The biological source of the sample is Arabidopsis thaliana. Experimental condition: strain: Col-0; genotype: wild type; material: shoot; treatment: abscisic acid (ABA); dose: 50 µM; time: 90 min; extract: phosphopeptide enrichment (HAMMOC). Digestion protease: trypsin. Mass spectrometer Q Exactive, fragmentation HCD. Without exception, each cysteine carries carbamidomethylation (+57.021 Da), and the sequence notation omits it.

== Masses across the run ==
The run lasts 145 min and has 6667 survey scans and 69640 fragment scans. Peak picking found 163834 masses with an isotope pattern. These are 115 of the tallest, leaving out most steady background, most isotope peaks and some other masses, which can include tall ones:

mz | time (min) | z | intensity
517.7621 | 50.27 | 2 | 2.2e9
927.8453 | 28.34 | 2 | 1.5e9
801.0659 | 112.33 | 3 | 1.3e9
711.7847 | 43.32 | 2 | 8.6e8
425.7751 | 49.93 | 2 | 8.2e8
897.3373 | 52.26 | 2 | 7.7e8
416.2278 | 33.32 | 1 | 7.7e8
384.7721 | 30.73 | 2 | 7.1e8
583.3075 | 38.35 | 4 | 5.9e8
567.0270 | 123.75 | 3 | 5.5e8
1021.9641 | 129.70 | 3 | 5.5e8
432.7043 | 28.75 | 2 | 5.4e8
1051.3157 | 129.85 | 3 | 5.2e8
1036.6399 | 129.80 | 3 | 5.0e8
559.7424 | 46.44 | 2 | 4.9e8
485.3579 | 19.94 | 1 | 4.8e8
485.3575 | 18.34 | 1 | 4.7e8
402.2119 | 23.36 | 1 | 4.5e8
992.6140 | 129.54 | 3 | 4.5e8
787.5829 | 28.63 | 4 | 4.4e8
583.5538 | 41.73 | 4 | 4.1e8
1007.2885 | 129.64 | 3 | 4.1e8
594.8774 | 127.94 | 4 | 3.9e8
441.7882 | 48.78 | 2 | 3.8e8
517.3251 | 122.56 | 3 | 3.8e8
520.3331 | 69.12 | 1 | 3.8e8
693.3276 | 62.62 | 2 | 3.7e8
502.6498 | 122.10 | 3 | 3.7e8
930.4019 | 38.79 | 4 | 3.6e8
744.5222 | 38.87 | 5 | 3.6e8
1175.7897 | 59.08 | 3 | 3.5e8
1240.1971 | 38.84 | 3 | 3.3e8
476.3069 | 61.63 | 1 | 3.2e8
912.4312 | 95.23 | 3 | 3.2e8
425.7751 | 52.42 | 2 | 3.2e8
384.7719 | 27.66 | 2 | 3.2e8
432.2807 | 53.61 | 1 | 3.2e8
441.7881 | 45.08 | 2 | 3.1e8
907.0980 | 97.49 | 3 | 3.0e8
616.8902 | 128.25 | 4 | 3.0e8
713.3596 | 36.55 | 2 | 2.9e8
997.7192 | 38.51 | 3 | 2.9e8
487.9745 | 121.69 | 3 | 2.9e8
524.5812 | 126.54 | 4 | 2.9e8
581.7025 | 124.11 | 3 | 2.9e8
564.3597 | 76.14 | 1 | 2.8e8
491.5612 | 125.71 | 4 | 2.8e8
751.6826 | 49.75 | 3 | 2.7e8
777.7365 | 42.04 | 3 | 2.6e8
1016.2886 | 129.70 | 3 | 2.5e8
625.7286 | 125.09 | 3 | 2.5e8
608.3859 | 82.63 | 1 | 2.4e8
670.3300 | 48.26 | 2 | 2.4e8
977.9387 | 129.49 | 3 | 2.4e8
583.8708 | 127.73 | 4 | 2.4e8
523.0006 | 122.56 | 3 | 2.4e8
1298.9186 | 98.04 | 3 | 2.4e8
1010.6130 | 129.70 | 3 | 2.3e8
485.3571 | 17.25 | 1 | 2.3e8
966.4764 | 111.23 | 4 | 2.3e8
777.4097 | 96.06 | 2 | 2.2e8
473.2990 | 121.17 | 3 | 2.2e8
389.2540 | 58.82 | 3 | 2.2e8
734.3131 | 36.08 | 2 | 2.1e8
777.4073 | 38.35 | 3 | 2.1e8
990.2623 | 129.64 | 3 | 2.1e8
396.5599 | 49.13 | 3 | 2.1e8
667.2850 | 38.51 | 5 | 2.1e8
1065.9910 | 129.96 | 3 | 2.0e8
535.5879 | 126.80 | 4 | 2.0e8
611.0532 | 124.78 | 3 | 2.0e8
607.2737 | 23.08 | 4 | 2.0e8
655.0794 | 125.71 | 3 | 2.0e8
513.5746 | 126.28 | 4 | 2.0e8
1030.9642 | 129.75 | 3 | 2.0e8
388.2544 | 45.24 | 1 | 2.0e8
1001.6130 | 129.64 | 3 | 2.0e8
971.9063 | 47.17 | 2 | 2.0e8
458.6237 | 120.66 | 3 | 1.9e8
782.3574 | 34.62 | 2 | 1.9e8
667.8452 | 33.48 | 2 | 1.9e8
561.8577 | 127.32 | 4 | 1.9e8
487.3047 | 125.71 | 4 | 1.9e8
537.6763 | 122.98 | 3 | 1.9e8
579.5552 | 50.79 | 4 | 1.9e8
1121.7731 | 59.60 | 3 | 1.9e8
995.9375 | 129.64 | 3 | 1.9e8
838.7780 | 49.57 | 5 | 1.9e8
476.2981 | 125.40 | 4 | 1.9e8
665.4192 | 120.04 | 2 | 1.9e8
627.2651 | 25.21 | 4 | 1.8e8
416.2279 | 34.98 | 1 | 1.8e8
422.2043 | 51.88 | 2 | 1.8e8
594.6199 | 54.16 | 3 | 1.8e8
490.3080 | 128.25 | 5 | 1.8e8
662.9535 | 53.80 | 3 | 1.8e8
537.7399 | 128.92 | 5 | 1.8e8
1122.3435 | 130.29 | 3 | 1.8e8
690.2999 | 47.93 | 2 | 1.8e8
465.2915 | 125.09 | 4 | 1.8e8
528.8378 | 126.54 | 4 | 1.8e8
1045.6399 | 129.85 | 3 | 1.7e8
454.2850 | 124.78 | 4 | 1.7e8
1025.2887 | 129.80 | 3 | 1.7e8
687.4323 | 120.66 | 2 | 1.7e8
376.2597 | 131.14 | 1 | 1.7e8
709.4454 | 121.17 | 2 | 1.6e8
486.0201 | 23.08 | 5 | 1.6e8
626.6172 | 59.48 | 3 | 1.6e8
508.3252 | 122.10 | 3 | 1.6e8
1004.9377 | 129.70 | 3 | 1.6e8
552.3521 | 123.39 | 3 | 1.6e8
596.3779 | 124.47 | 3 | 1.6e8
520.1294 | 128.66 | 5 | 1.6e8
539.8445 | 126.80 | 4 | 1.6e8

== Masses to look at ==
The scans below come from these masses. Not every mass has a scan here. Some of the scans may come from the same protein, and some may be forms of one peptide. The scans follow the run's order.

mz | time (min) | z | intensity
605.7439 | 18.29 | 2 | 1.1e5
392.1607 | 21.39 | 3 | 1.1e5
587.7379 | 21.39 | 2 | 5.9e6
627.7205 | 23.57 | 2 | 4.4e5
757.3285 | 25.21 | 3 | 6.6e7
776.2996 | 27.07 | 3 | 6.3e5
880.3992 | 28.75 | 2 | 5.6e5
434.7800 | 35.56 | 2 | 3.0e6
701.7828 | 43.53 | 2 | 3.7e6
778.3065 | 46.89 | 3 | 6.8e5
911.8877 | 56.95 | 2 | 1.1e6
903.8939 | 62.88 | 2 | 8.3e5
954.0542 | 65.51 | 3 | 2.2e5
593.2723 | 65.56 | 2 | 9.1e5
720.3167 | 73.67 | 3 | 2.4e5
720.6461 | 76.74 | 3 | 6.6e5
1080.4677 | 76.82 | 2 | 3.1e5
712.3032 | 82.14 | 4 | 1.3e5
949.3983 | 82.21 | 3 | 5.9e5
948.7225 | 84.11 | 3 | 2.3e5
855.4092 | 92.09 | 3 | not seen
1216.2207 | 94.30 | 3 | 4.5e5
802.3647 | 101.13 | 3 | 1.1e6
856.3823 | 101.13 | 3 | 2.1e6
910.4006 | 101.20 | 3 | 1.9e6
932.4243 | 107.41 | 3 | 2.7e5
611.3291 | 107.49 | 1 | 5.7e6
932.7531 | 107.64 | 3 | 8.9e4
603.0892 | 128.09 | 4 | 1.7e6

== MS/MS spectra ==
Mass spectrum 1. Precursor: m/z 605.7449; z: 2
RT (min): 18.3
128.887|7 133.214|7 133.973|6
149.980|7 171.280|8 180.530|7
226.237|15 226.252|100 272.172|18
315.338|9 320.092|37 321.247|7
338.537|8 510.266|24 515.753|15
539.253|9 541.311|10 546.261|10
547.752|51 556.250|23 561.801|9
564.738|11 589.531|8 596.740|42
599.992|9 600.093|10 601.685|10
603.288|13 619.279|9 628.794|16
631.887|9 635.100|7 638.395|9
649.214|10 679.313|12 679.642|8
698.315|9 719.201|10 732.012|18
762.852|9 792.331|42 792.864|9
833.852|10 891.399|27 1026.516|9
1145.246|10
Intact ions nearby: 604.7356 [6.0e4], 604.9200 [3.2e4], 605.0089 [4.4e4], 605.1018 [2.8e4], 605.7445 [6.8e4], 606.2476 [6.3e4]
Annotated peaks:
y4 510.266
y6 +TT(ph) 792.331
y7 +V 891.399
b3 +DGM(ox) 320.092
precursor-H2O++ 596.740
Possible peptides:
- DGM(ox)VTT(ph)PHEK (prob. 75%)
- DGM(ox)VT(ph)TPHEK (prob. 15%)
The doubt is over which residue is modified.

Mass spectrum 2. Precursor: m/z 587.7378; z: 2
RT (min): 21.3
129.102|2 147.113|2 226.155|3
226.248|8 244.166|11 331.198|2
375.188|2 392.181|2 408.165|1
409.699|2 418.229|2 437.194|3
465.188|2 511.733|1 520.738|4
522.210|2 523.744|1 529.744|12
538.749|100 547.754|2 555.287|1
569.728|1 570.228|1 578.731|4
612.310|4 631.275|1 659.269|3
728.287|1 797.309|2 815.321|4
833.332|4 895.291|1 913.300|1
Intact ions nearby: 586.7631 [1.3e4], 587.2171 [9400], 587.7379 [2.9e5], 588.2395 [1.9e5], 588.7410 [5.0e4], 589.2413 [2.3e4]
Annotated peaks:
y1 +K 147.113
y2 +P 244.166
y3 +S 331.198
y4 +S 418.229
y5 +H 555.287
y6 +G 612.310
y7++ +H 375.188
y1-H2O 129.102
y2-H2O 226.155
y8-H3PO4++ 409.699
b4-H3PO4 465.188
b5-H3PO4 522.210
b6-H3PO4 659.269
b8-H3PO4 833.332
b8-H2O 913.300
precursor-H3PO4++ 538.749
precursor-H2O++ 578.731
Possible peptides:
- (pyro)-QFS(ph)HGHSSPK (prob. 99%)

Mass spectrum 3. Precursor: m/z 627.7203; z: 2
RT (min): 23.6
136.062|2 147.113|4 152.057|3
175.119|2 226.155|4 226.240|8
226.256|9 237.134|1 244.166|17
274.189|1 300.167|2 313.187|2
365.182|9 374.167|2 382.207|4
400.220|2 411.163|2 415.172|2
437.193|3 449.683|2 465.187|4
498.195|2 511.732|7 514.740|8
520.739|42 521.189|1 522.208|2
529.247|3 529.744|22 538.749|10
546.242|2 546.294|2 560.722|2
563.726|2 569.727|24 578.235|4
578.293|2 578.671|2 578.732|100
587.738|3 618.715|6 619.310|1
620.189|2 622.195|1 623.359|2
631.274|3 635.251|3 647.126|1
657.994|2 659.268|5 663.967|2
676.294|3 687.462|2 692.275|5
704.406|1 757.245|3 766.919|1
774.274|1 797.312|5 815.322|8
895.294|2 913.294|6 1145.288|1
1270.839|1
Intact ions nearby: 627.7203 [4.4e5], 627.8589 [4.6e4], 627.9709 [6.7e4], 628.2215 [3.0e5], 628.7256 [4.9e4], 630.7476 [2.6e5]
Relative to scan 2, the neutral mass is about 79.96 Da heavier. Shared peaks include scan 2's y1 and y2. Shifted by that mass, divided by the ion's charge: that scan's y3 to 411.163, y4 to 498.195, y5 to 635.251, y6 to 692.275, y7++ to 415.172.
Annotated peaks:
y1 +K 147.113
y2 +P 244.166
y3 +S(ph) 411.163
y4 +S 498.195
y5 +H 635.251
y6 +G 692.275
y7++ +H 415.172
b5 620.189
b6 +H 757.245
y2-H2O 226.155
y3-H3PO4 313.187
y4-H3PO4 400.220
y8-H3PO4++ 449.683
b4-H3PO4 465.187
b5-H3PO4 522.208
b6-H3PO4 659.268
b8-H3PO4 913.294
precursor-H3PO4++ 578.732
precursor-H2O++ 618.715
Possible peptides:
- (pyro)-QFS(ph)HGHSS(ph)PK (prob. 98%)

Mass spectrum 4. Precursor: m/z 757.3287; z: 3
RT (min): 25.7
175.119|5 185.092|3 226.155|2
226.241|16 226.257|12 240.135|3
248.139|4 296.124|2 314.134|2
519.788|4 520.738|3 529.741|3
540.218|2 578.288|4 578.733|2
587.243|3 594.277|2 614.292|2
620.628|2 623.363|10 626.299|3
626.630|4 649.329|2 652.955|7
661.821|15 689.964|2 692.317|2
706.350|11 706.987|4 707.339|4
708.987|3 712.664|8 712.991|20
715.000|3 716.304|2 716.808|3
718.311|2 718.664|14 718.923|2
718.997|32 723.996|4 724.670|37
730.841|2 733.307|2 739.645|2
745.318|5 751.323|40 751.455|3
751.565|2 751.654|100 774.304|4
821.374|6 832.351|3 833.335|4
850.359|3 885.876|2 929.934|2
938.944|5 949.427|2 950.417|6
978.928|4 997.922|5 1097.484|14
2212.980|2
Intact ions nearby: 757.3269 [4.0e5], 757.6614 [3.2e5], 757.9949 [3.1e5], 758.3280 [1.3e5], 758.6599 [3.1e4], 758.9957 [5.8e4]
Annotated peaks:
y1 +R 175.119
y6 578.288
y7 +A 649.329
y8 +G 706.350
y9 +D 821.374
y10 +E 950.417
y11 +F 1097.484
y13++ +PK 661.821
y14++ +S(ph) 745.318
y17++ +GHS 885.876
b10++ 587.243
b5-NH3 540.218
b8-H3PO4 850.359
b10-NH3++ 578.733
b13-NH3++ 774.304
a2 248.139
precursor-H3PO4+++ 724.670
precursor-H2O+++ 751.323
precursor-NH3+++ 751.654
int(PK) 226.155
Possible peptides:
- QFSHGHSS(ph)PKFEDGASSAGTR (prob. 95%)

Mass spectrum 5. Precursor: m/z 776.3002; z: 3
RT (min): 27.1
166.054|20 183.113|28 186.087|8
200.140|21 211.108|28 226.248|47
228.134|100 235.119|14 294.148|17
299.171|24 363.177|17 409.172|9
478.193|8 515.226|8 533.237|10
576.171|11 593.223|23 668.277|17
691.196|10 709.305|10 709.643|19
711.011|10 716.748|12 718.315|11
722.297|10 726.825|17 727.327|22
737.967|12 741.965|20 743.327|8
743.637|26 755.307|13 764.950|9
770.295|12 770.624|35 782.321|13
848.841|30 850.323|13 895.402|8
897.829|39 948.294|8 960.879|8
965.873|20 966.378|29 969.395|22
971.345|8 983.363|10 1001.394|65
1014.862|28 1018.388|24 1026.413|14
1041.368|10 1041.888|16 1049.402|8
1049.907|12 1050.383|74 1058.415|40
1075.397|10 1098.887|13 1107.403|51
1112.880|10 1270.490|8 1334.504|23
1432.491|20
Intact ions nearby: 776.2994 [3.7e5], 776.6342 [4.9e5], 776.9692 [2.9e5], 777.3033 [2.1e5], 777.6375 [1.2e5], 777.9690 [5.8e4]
Annotated peaks:
y1 +M(ox) 166.054
y2 +K 294.148
y3 +D 409.172
y4 +S(ph) 576.171
y5 +D 691.196
y7 +EQ 948.294
y11 1432.491
y11++ 716.748
y14++ +PHQ 897.829
y15++ +M(ox) 971.345
y16++ +S 1014.862
y17++ +A 1050.383
y18++ +N 1107.403
b2 +IN 228.134
b3 +A 299.171
b5 +SM(ox) 533.237
b8 +PHQ 895.402
y4-H3PO4 478.193
y5-H3PO4 593.223
y7-H3PO4 850.323
y11-H3PO4 1334.504
y14-H3PO4++ 848.841
y16-H3PO4++ 965.873
y17-H3PO4++ 1001.394
y17-CH4SO++ 1018.388
y17-H2O++ 1041.368
y18-H3PO4++ 1058.415
y18-CH4SO++ 1075.397
y18-NH3++ 1098.887
b2-NH3 211.108
b5-H2O 515.226
a2 200.140
precursor-H3PO4+++ 743.637
precursor-H2O+++ 770.295
precursor-NH3+++ 770.624
int(NA) 186.087
int(PH) 235.119
int(PHQ) 363.177
int(PHQPEE) 718.315
y16-H3PO4++ iso1 966.378
Possible peptides:
- INASM(ox)PHQPEEEEQDS(ph)DKM(ox) (prob. 99%)

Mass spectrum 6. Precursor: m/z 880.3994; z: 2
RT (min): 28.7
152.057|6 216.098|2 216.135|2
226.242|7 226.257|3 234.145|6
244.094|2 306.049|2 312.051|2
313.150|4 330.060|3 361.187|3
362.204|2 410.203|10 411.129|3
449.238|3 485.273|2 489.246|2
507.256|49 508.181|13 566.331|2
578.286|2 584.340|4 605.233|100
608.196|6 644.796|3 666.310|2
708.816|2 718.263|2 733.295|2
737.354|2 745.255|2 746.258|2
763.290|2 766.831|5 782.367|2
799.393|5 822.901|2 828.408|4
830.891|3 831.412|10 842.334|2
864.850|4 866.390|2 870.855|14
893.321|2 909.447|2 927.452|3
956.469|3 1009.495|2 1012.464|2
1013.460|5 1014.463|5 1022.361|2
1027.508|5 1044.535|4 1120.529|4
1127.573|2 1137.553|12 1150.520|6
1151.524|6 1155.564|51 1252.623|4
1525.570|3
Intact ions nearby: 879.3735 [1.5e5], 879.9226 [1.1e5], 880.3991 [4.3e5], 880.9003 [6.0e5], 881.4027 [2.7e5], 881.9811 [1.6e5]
Annotated peaks:
y3 +PS(ph)Q 411.129
y4 +P 508.181
y5 +P 605.233
y6 +Q 733.295
b4 485.273
b5 +V 584.340
b7 +DE 828.408
b8 +Q 956.469
b9 +A 1027.508
b10 +Q 1155.564
b10++ 578.286
b11 +P 1252.623
y2-H3PO4 216.098
y3-H3PO4 313.150
y4-H3PO4 410.203
y5-H3PO4 507.256
b5-H2O 566.331
b9-H2O 1009.495
b10-H2O 1137.553
a10 1127.573
precursor-H3PO4++ 831.412
Possible peptides:
- EVQKVDEQAQPPPS(ph)Q (prob. 99%)

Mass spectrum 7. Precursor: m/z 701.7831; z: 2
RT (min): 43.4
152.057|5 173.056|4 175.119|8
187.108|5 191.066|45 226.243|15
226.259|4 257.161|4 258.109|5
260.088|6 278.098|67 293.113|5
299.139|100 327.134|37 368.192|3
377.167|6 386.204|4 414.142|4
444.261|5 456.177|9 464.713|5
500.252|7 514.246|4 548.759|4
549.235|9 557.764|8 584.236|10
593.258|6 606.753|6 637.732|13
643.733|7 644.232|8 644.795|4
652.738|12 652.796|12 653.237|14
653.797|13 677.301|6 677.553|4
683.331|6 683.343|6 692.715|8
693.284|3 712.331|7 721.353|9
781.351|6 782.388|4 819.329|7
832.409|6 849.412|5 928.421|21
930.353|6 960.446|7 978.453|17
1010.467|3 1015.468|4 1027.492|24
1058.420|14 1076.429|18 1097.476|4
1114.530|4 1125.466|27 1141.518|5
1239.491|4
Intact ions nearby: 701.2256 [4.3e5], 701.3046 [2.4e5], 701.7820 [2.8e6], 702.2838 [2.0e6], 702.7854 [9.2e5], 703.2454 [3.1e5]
Annotated peaks:
y2 +GD 191.066
y3 +S 278.098
y4 +V 377.167
y7 +KS(ph)F 819.329
y9 +EQ 1076.429
y10 +Y 1239.491
b2 +YY 327.134
b3 +E 456.177
b4 +Q 584.236
b5 +K 712.331
b8 +S(ph)FV 1125.466
b9++ +S 606.753
y2-H2O 173.056
y3-H2O 260.088
y6-H3PO4 593.258
y7-H3PO4 721.353
y8-H3PO4 849.412
y8-NH3 930.353
y9-H3PO4 978.453
y9-H2O 1058.420
y10-H3PO4 1141.518
b6-H3PO4 781.351
b7-H3PO4 928.421
b7-H3PO4++ 464.713
b8-H3PO4 1027.492
b8-H3PO4++ 514.246
b9-H3PO4 1114.530
b9-H3PO4++ 557.764
a2 299.139
a8 1097.476
precursor-H3PO4++ 652.796
int(VS) 187.108
int(QK) 257.161
int(EQ) 258.109
int(YE) 293.113
int(EQK-H2O) 368.192
int(EQK) 386.204
int(S(ph)FV) 414.142
Possible peptides:
- YYEQKS(ph)FVSGD (prob. 99%)

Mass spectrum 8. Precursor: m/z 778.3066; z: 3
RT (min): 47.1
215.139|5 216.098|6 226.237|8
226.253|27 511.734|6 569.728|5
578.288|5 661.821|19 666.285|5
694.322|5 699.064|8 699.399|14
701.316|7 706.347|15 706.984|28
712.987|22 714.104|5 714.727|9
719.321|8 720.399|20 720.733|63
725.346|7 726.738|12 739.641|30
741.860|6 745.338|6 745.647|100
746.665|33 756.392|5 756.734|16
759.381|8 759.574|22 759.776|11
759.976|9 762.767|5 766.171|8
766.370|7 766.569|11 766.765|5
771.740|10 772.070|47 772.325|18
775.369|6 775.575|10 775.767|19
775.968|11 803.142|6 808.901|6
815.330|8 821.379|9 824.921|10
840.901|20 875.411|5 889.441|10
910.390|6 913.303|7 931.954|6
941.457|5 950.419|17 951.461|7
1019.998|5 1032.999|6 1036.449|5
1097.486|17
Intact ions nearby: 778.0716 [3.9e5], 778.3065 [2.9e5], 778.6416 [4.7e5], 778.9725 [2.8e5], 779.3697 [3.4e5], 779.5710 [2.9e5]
Annotated peaks:
y6 578.288
y8 +GA 706.347
y9 +D 821.379
y10 +E 950.419
y11 +F 1097.486
y13++ +PK 661.821
b8-H3PO4 913.303
b10-H3PO4++ 569.728
precursor-H3PO4+++ 745.647
int(GAS) 216.098
Possible peptides:
- (pyro)-QFSHGHS(ph)S(ph)PKFEDGASSAGTR (prob. 45%)
- (pyro)-QFS(ph)HGHSS(ph)PKFEDGASSAGTR (prob. 35%)
- (pyro)-QFS(ph)HGHS(ph)SPKFEDGASSAGTR (prob. 10%)
The doubt is over which residue is modified.

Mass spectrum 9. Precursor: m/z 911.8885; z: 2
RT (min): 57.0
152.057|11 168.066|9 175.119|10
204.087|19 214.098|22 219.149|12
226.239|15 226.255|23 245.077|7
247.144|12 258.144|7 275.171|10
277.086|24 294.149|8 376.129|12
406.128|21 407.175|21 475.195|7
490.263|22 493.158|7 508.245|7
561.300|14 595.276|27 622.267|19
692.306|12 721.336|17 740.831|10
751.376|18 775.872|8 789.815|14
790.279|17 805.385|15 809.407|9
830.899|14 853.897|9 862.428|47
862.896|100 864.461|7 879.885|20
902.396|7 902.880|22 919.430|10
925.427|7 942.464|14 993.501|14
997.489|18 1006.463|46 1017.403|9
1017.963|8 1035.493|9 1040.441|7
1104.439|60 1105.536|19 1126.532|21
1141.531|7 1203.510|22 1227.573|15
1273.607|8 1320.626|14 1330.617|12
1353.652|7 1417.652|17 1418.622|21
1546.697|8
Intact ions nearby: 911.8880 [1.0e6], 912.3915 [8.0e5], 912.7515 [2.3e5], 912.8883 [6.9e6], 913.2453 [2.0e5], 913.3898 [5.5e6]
Annotated peaks:
y2 +M(ox)K 294.149
y4 +DV 508.245
y5 +S 595.276
y7 +TI 809.407
y9 +ST 997.489
y10 +E 1126.532
y11 +F 1273.607
y12 +G 1330.617
y13 +S 1417.652
y14 +E 1546.697
b2 +M(ox)E 277.086
b3 +E 406.128
b4 +S 493.158
y13-CH4SO 1353.652
precursor-H2O++ 902.880
Possible peptides:
- M(ox)EESGFESTTISDVM(ox)K (prob. 99%)

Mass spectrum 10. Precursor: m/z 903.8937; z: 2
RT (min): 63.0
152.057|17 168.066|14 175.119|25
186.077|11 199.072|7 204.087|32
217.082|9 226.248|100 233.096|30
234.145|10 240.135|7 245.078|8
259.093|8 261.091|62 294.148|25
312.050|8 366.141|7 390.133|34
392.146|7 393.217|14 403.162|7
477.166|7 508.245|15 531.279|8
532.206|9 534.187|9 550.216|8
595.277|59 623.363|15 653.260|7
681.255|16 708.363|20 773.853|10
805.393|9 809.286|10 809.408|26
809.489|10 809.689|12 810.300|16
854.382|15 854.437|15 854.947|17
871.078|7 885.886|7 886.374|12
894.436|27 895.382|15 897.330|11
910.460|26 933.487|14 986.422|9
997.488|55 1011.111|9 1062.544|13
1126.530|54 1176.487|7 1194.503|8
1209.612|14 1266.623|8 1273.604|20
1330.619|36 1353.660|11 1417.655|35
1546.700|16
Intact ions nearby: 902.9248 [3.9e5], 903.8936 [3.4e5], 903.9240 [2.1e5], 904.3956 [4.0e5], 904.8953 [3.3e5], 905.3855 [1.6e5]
Against scan 9, this peptide measures about 15.99 Da lighter. Shared peaks include that scan's y5, y7, y9, y10, y11, y12, y13 and y14. Moved by the same mass: that scan's b2 to 261.091, b3 to 390.133, b4 to 477.166.
Annotated peaks:
y2 +M(ox)K 294.148
y3 +V 393.217
y4 +D 508.245
y5 +S 595.277
y6 +I 708.363
y7 +T 809.408
y8 +T 910.460
y9 +S 997.488
y10 +E 1126.530
y11 +F 1273.604
y12 +G 1330.619
y13 +S 1417.655
y14 +E 1546.700
y14++ 773.853
b2 +ME 261.091
b3 +E 390.133
b4 +S 477.166
b5 +G 534.187
b6 +F 681.255
b7 +E 810.300
b8 +S 897.330
y5-CH4SO 531.279
y9-CH4SO 933.487
y12-CH4SO 1266.623
y13-CH4SO 1353.660
b11-H2O 1194.503
a2 233.096
a6 653.260
precursor-NH3++ 895.382
int(ES-H2O) 199.072
int(ES) 217.082
int(EE) 259.093
Possible peptides:
- MEESGFESTTISDVM(ox)K (prob. 99%)

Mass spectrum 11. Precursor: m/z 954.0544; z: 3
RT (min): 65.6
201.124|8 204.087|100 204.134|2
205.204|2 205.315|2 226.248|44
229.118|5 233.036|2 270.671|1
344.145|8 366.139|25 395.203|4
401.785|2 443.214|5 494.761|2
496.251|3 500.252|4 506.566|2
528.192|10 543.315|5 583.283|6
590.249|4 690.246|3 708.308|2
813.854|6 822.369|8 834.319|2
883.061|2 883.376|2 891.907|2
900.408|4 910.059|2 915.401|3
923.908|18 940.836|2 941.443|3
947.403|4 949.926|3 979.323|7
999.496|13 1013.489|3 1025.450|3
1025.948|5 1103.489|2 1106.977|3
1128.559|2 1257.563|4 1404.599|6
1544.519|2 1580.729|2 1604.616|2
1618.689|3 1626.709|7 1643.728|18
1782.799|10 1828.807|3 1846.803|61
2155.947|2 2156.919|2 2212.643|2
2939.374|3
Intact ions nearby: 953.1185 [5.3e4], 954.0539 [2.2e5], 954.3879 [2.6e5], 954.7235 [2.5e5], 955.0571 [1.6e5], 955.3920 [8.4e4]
Annotated peaks:
y3 +GYR 395.203
y4 +T 496.251
y5 +S 583.283
y12++ 708.308
b2 +DI 229.118
b3 +D 344.145
b4 +V 443.214
b5 +M(ox) 590.249
b7 +DE 834.319
b8 +L 947.403
a2 201.124
ox HexNAc 204.087
ox HexHexNAc 366.139
ox Hex2HexNAc 528.192
Y0++ 822.369
Y1++ 923.908
Y2++ 1025.450
Y0 1643.728
Y1 1846.803
Y2++ iso1 1025.948
Possible peptides:
- DIDVM(ox)DELN(HexNAc2Hex5)STGYR (prob. 90%)

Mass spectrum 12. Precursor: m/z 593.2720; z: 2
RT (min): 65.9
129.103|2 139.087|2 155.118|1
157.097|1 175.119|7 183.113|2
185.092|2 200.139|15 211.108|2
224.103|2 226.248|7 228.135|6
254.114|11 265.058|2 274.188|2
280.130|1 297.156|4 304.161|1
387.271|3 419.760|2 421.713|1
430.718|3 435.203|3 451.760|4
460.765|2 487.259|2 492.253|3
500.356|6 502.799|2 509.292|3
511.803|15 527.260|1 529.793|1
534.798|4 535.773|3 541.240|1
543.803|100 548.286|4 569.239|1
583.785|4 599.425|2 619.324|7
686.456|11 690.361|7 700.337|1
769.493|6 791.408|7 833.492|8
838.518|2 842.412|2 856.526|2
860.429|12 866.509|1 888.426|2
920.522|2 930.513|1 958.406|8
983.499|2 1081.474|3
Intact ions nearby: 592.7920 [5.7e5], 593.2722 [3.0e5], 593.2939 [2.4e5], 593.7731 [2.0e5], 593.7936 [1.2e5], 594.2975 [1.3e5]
Annotated peaks:
y1 +R 175.119
y2 +E 304.161
y3 +M 435.203
y4 +L 548.286
y5 +A 619.324
y6 +A 690.361
y7 +T 791.408
y8 +S(ph) 958.406
b2 +NL 228.135
y8-H3PO4 860.429
y8-H3PO4++ 430.718
y9-H3PO4++ 487.259
b2-NH3 211.108
b3-H3PO4 297.156
a2 200.139
Possible peptides:
- NLS(ph)TAALMER (prob. 99%)

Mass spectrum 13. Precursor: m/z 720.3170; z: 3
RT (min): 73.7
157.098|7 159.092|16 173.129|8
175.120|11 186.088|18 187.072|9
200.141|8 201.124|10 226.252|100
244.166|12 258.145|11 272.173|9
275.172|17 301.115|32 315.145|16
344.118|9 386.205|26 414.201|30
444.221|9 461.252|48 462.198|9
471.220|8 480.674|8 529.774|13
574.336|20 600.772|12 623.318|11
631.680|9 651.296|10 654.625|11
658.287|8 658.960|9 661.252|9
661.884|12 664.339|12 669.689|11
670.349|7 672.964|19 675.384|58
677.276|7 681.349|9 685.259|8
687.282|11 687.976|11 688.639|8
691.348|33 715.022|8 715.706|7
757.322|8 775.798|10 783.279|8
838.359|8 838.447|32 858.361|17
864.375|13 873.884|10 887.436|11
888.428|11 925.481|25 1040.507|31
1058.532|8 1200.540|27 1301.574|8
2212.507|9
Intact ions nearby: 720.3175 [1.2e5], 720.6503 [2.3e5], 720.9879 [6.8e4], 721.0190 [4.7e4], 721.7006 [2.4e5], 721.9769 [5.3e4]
Annotated peaks:
y2 +QK 275.172
y3 +W 461.252
y4 +L 574.336
y5 +T 675.384
y6 +Y 838.447
y7 +S 925.481
y8 +D 1040.507
y9 +C 1200.540
y9++ 600.772
y10++ +T 651.296
b3 +GGA 186.088
b4 +D 301.115
b5 +L 414.201
b6 +G 471.220
b10 858.361
y2-NH3 258.145
y3-NH3 444.221
y15-H2O++ 864.375
a5 386.205
int(AD) 187.072
int(WQ) 315.145
int(GNGD) 344.118
imm(W) 159.092
Possible peptides:
- GGADLGNGDTTCDSYTLWQK (prob. 99%)

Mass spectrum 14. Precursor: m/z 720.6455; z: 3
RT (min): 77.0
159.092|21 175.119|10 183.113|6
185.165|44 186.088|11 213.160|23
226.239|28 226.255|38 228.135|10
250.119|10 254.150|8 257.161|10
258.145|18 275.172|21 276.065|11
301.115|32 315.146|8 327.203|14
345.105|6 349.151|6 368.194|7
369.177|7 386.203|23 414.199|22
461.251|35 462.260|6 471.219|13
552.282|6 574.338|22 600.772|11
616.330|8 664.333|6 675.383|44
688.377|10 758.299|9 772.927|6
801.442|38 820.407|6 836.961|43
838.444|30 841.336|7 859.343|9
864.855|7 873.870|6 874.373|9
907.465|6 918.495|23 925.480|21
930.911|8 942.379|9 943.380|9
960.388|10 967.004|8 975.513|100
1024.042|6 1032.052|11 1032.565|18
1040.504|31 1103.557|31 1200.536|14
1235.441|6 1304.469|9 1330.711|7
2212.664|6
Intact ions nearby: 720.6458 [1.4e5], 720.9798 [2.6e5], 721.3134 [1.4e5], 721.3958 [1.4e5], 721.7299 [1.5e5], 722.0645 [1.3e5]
Compared with scan 13, this peptide measures about 0.99 Da heavier. Shared peaks include that scan's y3, y4, y5, y6, y7, y8, y9 and y9++. Shifted by that mass: scan 13's b10 to 859.343.
Annotated peaks:
y2 +QK 275.172
y3 +W 461.251
y4 +L 574.338
y5 +T 675.383
y6 +Y 838.444
y7 +S 925.480
y8 +D 1040.504
y9 +C 1200.536
y9++ 600.772
y15++ 873.870
b3 +GGA 186.088
b4 +D 301.115
b5 +L 414.199
b6 +G 471.219
b9 +N(deam)GD 758.299
b10 +T 859.343
b11 +T 960.388
b13 +CD 1235.441
y2-H2O 257.161
y2-NH3 258.145
y7-H2O 907.465
y15-H2O++ 864.855
b10-H2O 841.336
b11-H2O 942.379
b14-H2O 1304.469
a5 386.203
int(CD) 276.065
int(WQ) 315.146
int(GN(deam)GD) 345.105
imm(W) 159.092
y15++ iso1 874.373
b11-H2O iso1 943.380
Possible peptides:
- GGADLGN(deam)GDTTCDSYTLWQK (prob. 95%)

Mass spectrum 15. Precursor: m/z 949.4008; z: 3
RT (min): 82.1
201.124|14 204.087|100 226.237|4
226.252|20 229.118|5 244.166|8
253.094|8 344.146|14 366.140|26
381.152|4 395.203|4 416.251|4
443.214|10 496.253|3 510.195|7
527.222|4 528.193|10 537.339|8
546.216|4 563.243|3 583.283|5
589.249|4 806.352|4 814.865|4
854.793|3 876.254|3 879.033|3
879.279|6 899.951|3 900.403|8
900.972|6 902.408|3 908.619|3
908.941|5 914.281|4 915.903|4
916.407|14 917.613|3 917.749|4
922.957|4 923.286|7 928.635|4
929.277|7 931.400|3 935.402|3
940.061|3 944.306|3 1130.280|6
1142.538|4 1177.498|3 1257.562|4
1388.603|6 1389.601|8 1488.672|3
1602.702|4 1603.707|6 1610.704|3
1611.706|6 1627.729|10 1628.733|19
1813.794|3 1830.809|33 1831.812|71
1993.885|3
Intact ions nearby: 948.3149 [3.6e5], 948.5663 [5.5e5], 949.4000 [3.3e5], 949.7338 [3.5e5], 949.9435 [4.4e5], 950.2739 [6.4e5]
Annotated peaks:
y3 +GYR 395.203
y4 +T 496.253
y5 +S 583.283
b2 +DI 229.118
b3 +D 344.146
b4 +V 443.214
b8 931.400
a2 201.124
ox HexNAc 204.087
ox HexHexNAc 366.140
ox Hex2HexNAc 528.193
Y1++ 915.903
Y0 1627.729
Y1 1830.809
Y0 iso1 1628.733
Y1 iso1 1831.812
Possible peptides:
- DIDVMDELNSTGYR, glycosylated (about 1216 Da of glycan, composition uncertain), taking the precursor as the M+2 isotope peak (prob. 90%)

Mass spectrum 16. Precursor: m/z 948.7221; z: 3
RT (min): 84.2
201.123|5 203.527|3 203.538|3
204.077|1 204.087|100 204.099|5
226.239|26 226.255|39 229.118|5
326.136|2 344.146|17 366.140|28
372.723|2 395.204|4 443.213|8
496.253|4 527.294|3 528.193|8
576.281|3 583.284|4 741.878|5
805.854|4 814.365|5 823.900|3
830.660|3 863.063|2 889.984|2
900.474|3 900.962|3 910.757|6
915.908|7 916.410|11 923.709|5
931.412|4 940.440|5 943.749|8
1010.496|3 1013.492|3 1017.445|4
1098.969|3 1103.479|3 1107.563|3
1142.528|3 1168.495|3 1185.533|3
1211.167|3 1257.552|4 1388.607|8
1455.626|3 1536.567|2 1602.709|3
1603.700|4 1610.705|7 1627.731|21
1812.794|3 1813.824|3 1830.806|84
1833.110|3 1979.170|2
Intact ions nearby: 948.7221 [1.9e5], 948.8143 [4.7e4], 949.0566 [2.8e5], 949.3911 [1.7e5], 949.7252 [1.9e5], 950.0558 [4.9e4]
Annotated peaks:
y3 +GYR 395.204
y4 +T 496.253
y5 +S 583.284
y10 1185.533
b2 +DI 229.118
b3 +D 344.146
b4 +V 443.213
b8 931.412
y10-NH3 1168.495
b3-H2O 326.136
a2 201.123
ox HexNAc 204.087
ox HexHexNAc 366.140
ox Hex2HexNAc 528.193
Y0++ 814.365
Y1++ 915.908
Y2++ 1017.445
Y0 1627.731
Y1 1830.806
Y1++ iso1 916.410
Possible peptides:
- DIDVMDELN(HexNAc2Hex5)STGYR (prob. 90%)

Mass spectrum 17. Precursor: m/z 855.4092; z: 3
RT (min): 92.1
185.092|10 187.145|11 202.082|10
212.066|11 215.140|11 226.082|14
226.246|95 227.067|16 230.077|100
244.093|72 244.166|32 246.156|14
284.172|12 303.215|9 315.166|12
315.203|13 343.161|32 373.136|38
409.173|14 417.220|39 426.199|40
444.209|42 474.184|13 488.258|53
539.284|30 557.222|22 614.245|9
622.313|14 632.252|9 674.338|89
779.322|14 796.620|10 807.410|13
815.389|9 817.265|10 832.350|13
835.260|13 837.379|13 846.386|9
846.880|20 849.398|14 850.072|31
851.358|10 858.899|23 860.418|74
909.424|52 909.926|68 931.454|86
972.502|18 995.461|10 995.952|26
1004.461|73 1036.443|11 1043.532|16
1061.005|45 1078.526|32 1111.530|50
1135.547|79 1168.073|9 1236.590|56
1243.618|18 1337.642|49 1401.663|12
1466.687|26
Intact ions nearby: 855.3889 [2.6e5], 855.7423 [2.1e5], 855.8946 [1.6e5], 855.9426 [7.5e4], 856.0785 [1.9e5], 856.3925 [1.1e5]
Annotated peaks:
y2 +PK 244.166
y3 +A 315.203
y9 972.502
y10 +A 1043.532
y15++ 815.389
y16++ +S 858.899
y17++ +T 909.424
y18++ +W(kyn) 1004.461
y20++ +TL 1111.530
y21++ +L 1168.073
b2 +DN 230.077
b3 +L 343.161
b4 +T 444.209
y18-H2O++ 995.461
y18-NH3++ 995.952
b2-H2O 212.066
b4-H2O 426.199
b5-H2O 539.284
a2 202.082
a3 315.166
precursor-H2O+++ 849.398
int(AGD) 244.093
int(DEAG) 373.136
y17++ iso1 909.926
Possible peptides:
- DNLTLW(kyn)TSDLNDEAGDDIKEAPK (prob. 90%)

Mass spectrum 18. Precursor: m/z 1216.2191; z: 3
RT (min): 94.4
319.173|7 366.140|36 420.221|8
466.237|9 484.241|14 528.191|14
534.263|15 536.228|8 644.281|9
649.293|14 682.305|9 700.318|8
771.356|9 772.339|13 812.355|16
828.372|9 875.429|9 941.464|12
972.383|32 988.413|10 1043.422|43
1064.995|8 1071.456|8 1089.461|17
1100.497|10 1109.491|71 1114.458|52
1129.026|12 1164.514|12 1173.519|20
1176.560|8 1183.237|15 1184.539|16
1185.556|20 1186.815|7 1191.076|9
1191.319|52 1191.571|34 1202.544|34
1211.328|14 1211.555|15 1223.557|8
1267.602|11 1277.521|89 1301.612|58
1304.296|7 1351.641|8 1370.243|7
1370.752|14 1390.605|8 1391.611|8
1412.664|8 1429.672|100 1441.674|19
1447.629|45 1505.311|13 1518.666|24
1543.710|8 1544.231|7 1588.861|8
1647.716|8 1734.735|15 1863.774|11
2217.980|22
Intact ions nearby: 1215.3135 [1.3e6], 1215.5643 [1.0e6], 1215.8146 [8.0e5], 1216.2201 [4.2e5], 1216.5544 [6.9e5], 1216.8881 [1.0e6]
Annotated peaks:
y3 +GSR 319.173
y4 +T 420.221
y5 +N 534.263
y6 +D 649.293
y7 +Y 812.355
y8 +C 972.383
y9 +A 1043.422
y10 +A 1114.458
y11 +Y 1277.521
y12 +I 1390.605
y13 +G 1447.629
y14 +A 1518.666
y15 +E 1647.716
y16 +S 1734.735
y17 +E 1863.774
y21 2217.980
y21++ 1109.491
y22++ +Q 1173.519
b6 644.281
b7 +Q 772.339
b9 +SE 988.413
b10 +T 1089.461
b11 +I 1202.544
b12 +V 1301.612
b13 +Q 1429.672
b20++ 1064.995
b22++ +AG 1129.026
b23++ +I 1185.556
y22-H2O++ 1164.514
b10-H2O 1071.456
b10-H2O++ 536.228
b11-H2O 1184.539
b23-H2O++ 1176.560
int(PGSLE) 484.241
y12 iso1 1391.611
Possible peptides:
- SGHSFQQSETIVQPGSLESEAGIYAACYDNTGSR (prob. 99%)

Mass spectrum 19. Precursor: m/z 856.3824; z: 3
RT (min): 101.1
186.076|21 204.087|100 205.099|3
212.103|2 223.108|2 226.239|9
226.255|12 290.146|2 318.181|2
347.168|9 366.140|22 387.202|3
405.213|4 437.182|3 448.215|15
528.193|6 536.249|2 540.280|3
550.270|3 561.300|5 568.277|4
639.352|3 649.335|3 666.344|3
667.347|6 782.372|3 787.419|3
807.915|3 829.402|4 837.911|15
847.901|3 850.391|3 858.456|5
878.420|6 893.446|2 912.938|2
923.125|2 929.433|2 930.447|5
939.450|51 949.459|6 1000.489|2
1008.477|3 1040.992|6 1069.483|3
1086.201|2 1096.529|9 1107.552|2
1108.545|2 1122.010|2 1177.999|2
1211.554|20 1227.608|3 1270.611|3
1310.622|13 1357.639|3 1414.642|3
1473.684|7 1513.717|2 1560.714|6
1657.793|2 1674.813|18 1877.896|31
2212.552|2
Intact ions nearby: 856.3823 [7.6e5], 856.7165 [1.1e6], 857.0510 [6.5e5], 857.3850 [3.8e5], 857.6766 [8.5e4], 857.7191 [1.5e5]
Annotated peaks:
y2 +DR 290.146
y3 +G 347.168
y4 +T 448.215
y5 +I 561.300
y8 +FAN 893.446
y9 +D 1008.477
y10 +V 1107.552
y11 +Y 1270.611
y12 +S 1357.639
b2 +FG 205.099
b3 +L 318.181
b4 +S 405.213
b5 +Y 568.277
b6 +V 667.347
b7 +D 782.372
b8 +F 929.433
b9 +A 1000.489
b11 +NI 1227.608
b4-H2O 387.202
b5-H2O 550.270
b6-H2O 649.335
a5 540.280
a6 639.352
ox HexNAc-H2O 186.076
ox HexNAc 204.087
ox HexHexNAc 366.140
ox Hex2HexNAc 528.193
Y0++ 837.911
Y1++ 939.450
Y2++ 1040.992
Y3++ 1122.010
Y0 1674.813
Y1 1877.896
y10 iso1 1108.545
Possible peptides:
- FGLSYVDFAN(HexNAc2Hex3)ITGDR (prob. 90%)

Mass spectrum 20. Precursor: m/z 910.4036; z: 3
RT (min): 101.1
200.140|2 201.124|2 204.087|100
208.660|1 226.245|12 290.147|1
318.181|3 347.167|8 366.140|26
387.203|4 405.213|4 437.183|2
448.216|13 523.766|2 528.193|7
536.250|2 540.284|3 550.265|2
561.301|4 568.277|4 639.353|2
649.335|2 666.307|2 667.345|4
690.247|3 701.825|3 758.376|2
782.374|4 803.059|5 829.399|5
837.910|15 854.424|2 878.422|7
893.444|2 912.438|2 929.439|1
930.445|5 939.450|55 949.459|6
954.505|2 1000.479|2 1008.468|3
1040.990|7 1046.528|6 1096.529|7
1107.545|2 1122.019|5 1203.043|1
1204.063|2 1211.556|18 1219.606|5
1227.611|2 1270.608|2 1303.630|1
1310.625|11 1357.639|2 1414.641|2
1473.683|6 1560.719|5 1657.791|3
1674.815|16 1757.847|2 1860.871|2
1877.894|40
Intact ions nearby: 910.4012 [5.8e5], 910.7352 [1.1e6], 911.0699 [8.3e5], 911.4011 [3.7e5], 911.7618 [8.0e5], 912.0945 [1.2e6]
Annotated peaks:
y2 +DR 290.147
y3 +G 347.167
y4 +T 448.216
y5 +I 561.301
y8 +FAN 893.444
y9 +D 1008.468
y10 +V 1107.545
y11 +Y 1270.608
y12 +S 1357.639
b3 +FGL 318.181
b4 +S 405.213
b5 +Y 568.277
b6 +V 667.345
b7 +D 782.374
b8 +F 929.439
b9 +A 1000.479
b11 +NI 1227.611
b4-H2O 387.203
b5-H2O 550.265
b6-H2O 649.335
a5 540.284
a6 639.353
ox HexNAc 204.087
ox HexHexNAc 366.140
ox Hex2HexNAc 528.193
Y0++ 837.910
Y1++ 939.450
Y2++ 1040.990
Y3++ 1122.019
Y4++ 1203.043
Y0 1674.815
Y1 1877.894
int(LS) 201.124
Possible peptides:
- FGLSYVDFAN(HexNAc2Hex4)ITGDR (prob. 90%)

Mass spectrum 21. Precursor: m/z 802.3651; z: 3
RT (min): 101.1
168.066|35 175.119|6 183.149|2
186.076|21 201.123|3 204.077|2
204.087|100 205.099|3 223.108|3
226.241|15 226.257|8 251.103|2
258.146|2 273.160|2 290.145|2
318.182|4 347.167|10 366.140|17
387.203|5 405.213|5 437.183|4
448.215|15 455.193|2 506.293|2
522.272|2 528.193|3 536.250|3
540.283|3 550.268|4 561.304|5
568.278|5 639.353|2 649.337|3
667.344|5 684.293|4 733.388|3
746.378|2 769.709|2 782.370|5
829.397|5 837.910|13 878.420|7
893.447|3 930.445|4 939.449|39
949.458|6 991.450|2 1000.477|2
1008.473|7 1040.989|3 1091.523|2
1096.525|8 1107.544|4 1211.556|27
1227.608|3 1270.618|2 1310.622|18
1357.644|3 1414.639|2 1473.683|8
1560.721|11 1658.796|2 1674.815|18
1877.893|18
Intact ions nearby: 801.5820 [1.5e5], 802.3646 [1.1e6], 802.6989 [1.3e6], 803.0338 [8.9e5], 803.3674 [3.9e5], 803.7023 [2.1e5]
Annotated peaks:
y1 +R 175.119
y2 +D 290.145
y3 +G 347.167
y4 +T 448.215
y5 +I 561.304
y7 +AN 746.378
y8 +F 893.447
y9 +D 1008.473
y10 +V 1107.544
y11 +Y 1270.618
y12 +S 1357.644
b2 +FG 205.099
b3 +L 318.182
b4 +S 405.213
b5 +Y 568.278
b6 +V 667.344
b7 +D 782.370
b9 +FA 1000.477
b11 +NI 1227.608
y9-NH3 991.450
b4-H2O 387.203
b5-H2O 550.268
b6-H2O 649.337
a5 540.283
a6 639.353
ox HexNAc-2H2O 168.066
ox HexNAc-H2O 186.076
ox HexNAc 204.087
ox HexHexNAc 366.140
ox Hex2HexNAc 528.193
Y0++ 837.910
Y1++ 939.449
Y2++ 1040.989
Y0 1674.815
Y1 1877.893
int(LS) 201.123
int(SY-CO) 223.108
int(SY) 251.103
int(GLS) 258.146
Possible peptides:
- FGLSYVDFAN(HexNAc2Hex2)ITGDR (prob. 90%)

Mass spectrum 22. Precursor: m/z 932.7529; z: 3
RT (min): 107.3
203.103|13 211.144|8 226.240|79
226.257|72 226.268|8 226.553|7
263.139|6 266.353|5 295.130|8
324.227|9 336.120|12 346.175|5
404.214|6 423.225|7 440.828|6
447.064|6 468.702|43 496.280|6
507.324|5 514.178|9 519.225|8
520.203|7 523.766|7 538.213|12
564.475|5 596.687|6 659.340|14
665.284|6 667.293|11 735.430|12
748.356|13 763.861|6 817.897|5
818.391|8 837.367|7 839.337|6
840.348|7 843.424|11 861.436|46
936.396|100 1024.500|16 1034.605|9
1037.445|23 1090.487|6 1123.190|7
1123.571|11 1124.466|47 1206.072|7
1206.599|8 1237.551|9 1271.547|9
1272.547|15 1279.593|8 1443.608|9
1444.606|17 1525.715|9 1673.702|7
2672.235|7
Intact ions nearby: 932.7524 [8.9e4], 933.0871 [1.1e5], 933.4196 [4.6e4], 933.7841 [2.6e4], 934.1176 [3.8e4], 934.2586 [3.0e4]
Annotated peaks:
y3 +FEK 423.225
y5 +ED 667.293
y7 +GD 839.337
y8 +P 936.396
y8++ 468.702
y9 +T 1037.445
y9++ 519.225
y10 +S 1124.466
y11 +F 1271.547
b2 +TT 203.103
b5 +YGD 538.213
b7 +PL 748.356
b8 +I 861.436
b9 +Y 1024.500
b10 +V 1123.571
b14 1525.715
b5-H2O 520.203
b8-H2O 843.424
b11-H2O 1206.599
int(PL) 211.144
int(YV) 263.139
int(PLI) 324.227
int(YGD) 336.120
int(PGDED) 514.178
Possible peptides:
- TTYGDPLIYVTEN(deam)GFSTPGDEDFEK (prob. 95%)

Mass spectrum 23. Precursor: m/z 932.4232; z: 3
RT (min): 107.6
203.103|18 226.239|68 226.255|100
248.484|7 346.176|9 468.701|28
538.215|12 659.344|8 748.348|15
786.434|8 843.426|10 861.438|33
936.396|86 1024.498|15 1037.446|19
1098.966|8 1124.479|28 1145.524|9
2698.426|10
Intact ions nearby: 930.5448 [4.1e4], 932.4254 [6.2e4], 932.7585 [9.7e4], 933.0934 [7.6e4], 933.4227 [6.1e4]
Compared with scan 22, the neutral mass is about 0.99 Da lighter. Shared peaks include scan 22's b5, b7, b8, b9, y8, y8++, y9 and y10.
Annotated peaks:
y8 936.396
y8++ 468.701
y9 +T 1037.446
y10 +S 1124.479
b2 +TT 203.103
b5 +YGD 538.215
b7 +PL 748.348
b8 +I 861.438
b9 +Y 1024.498
b8-H2O 843.426
Possible peptides:
- TTYGDPLIYVTENGFSTPGDEDFEK (prob. 90%)

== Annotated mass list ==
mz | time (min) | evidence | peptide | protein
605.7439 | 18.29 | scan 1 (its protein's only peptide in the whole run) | DGM(ox)VTT(ph)PHEK (site uncertain) | CYCL1-1 (rests on one peptide)
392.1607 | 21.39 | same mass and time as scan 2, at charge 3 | (pyro)-QFS(ph)HGHSSPK | PECT1
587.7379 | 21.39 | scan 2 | (pyro)-QFS(ph)HGHSSPK | PECT1
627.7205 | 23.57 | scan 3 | (pyro)-QFS(ph)HGHSS(ph)PK | PECT1
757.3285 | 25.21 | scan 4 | QFSHGHSS(ph)PKFEDGASSAGTR | PECT1
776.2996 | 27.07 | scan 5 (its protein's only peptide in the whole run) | INASM(ox)PHQPEEEEQDS(ph)DKM(ox) | At4g13040 (rests on one peptide)
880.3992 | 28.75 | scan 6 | EVQKVDEQAQPPPS(ph)Q | GRF5
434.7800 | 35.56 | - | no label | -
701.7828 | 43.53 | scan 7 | YYEQKS(ph)FVSGD | PECT1
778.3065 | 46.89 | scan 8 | (pyro)-QFSHGHS(ph)S(ph)PKFEDGASSAGTR (site uncertain) | PECT1
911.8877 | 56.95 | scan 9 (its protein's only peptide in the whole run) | M(ox)EESGFESTTISDVM(ox)K | CBSX3 (rests on one peptide)
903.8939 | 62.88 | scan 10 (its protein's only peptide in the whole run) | MEESGFESTTISDVM(ox)K | CBSX3 (rests on one peptide)
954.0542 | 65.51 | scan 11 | DIDVM(ox)DELN(HexNAc2Hex5)STGYR | TGG1
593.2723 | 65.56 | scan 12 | NLS(ph)TAALMER | PRL1 (or a close relative)
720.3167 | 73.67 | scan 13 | GGADLGNGDTTCDSYTLWQK | TGG1
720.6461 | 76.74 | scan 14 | GGADLGN(deam)GDTTCDSYTLWQK | TGG1
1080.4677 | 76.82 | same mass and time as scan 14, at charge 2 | GGADLGN(deam)GDTTCDSYTLWQK | TGG1
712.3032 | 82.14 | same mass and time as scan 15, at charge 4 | DIDVMDELNSTGYR plus an N-glycan near 1216 Da; its composition is open, taking the precursor as the M+2 isotope peak | TGG1
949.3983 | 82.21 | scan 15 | DIDVMDELNSTGYR carrying about 1216 Da of N-glycan of unsettled composition, taking the precursor as the M+2 isotope peak | TGG1
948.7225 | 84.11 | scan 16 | DIDVMDELN(HexNAc2Hex5)STGYR | TGG1
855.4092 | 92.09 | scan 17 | DNLTLW(kyn)TSDLNDEAGDDIKEAPK | GRF5
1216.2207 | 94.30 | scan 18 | SGHSFQQSETIVQPGSLESEAGIYAACYDNTGSR | PRL1
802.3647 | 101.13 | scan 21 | FGLSYVDFAN(HexNAc2Hex2)ITGDR | TGG1
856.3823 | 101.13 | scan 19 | FGLSYVDFAN(HexNAc2Hex3)ITGDR | TGG1
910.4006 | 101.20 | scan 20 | FGLSYVDFAN(HexNAc2Hex4)ITGDR | TGG1
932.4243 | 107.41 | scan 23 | TTYGDPLIYVTENGFSTPGDEDFEK | TGG1
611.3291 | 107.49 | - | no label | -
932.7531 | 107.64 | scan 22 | TTYGDPLIYVTEN(deam)GFSTPGDEDFEK | TGG1
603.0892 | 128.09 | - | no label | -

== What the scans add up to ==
- Scans 2, 3, 4, 7 and 8: 3 peptides of Ethanolamine-phosphate cytidylyltransferase (PECT1, Q9ZVI9). These scans cover residues 210-230 and 411-421 of its 421 residues.
- Scans 6 and 17: 2 peptides of 14-3-3-like protein GF14 upsilon (GRF5, P42645). These scans cover residues 231-268 of its 268 residues.
- Scans 11, 13, 14, 15, 16, 19, 20, 21, 22 and 23: 4 peptides of Myrosinase 1 (TGG1, P37702). These scans cover residues 80-113, 409-433 and 484-498 of its 541 residues.
- Scans 12 and 18: 2 peptides of Protein pleiotropic regulatory locus 1 (PRL1, Q42384). These scans cover residues 143-152 and 416-449 of its 486 residues. 1 of the peptides could also come from a close relative.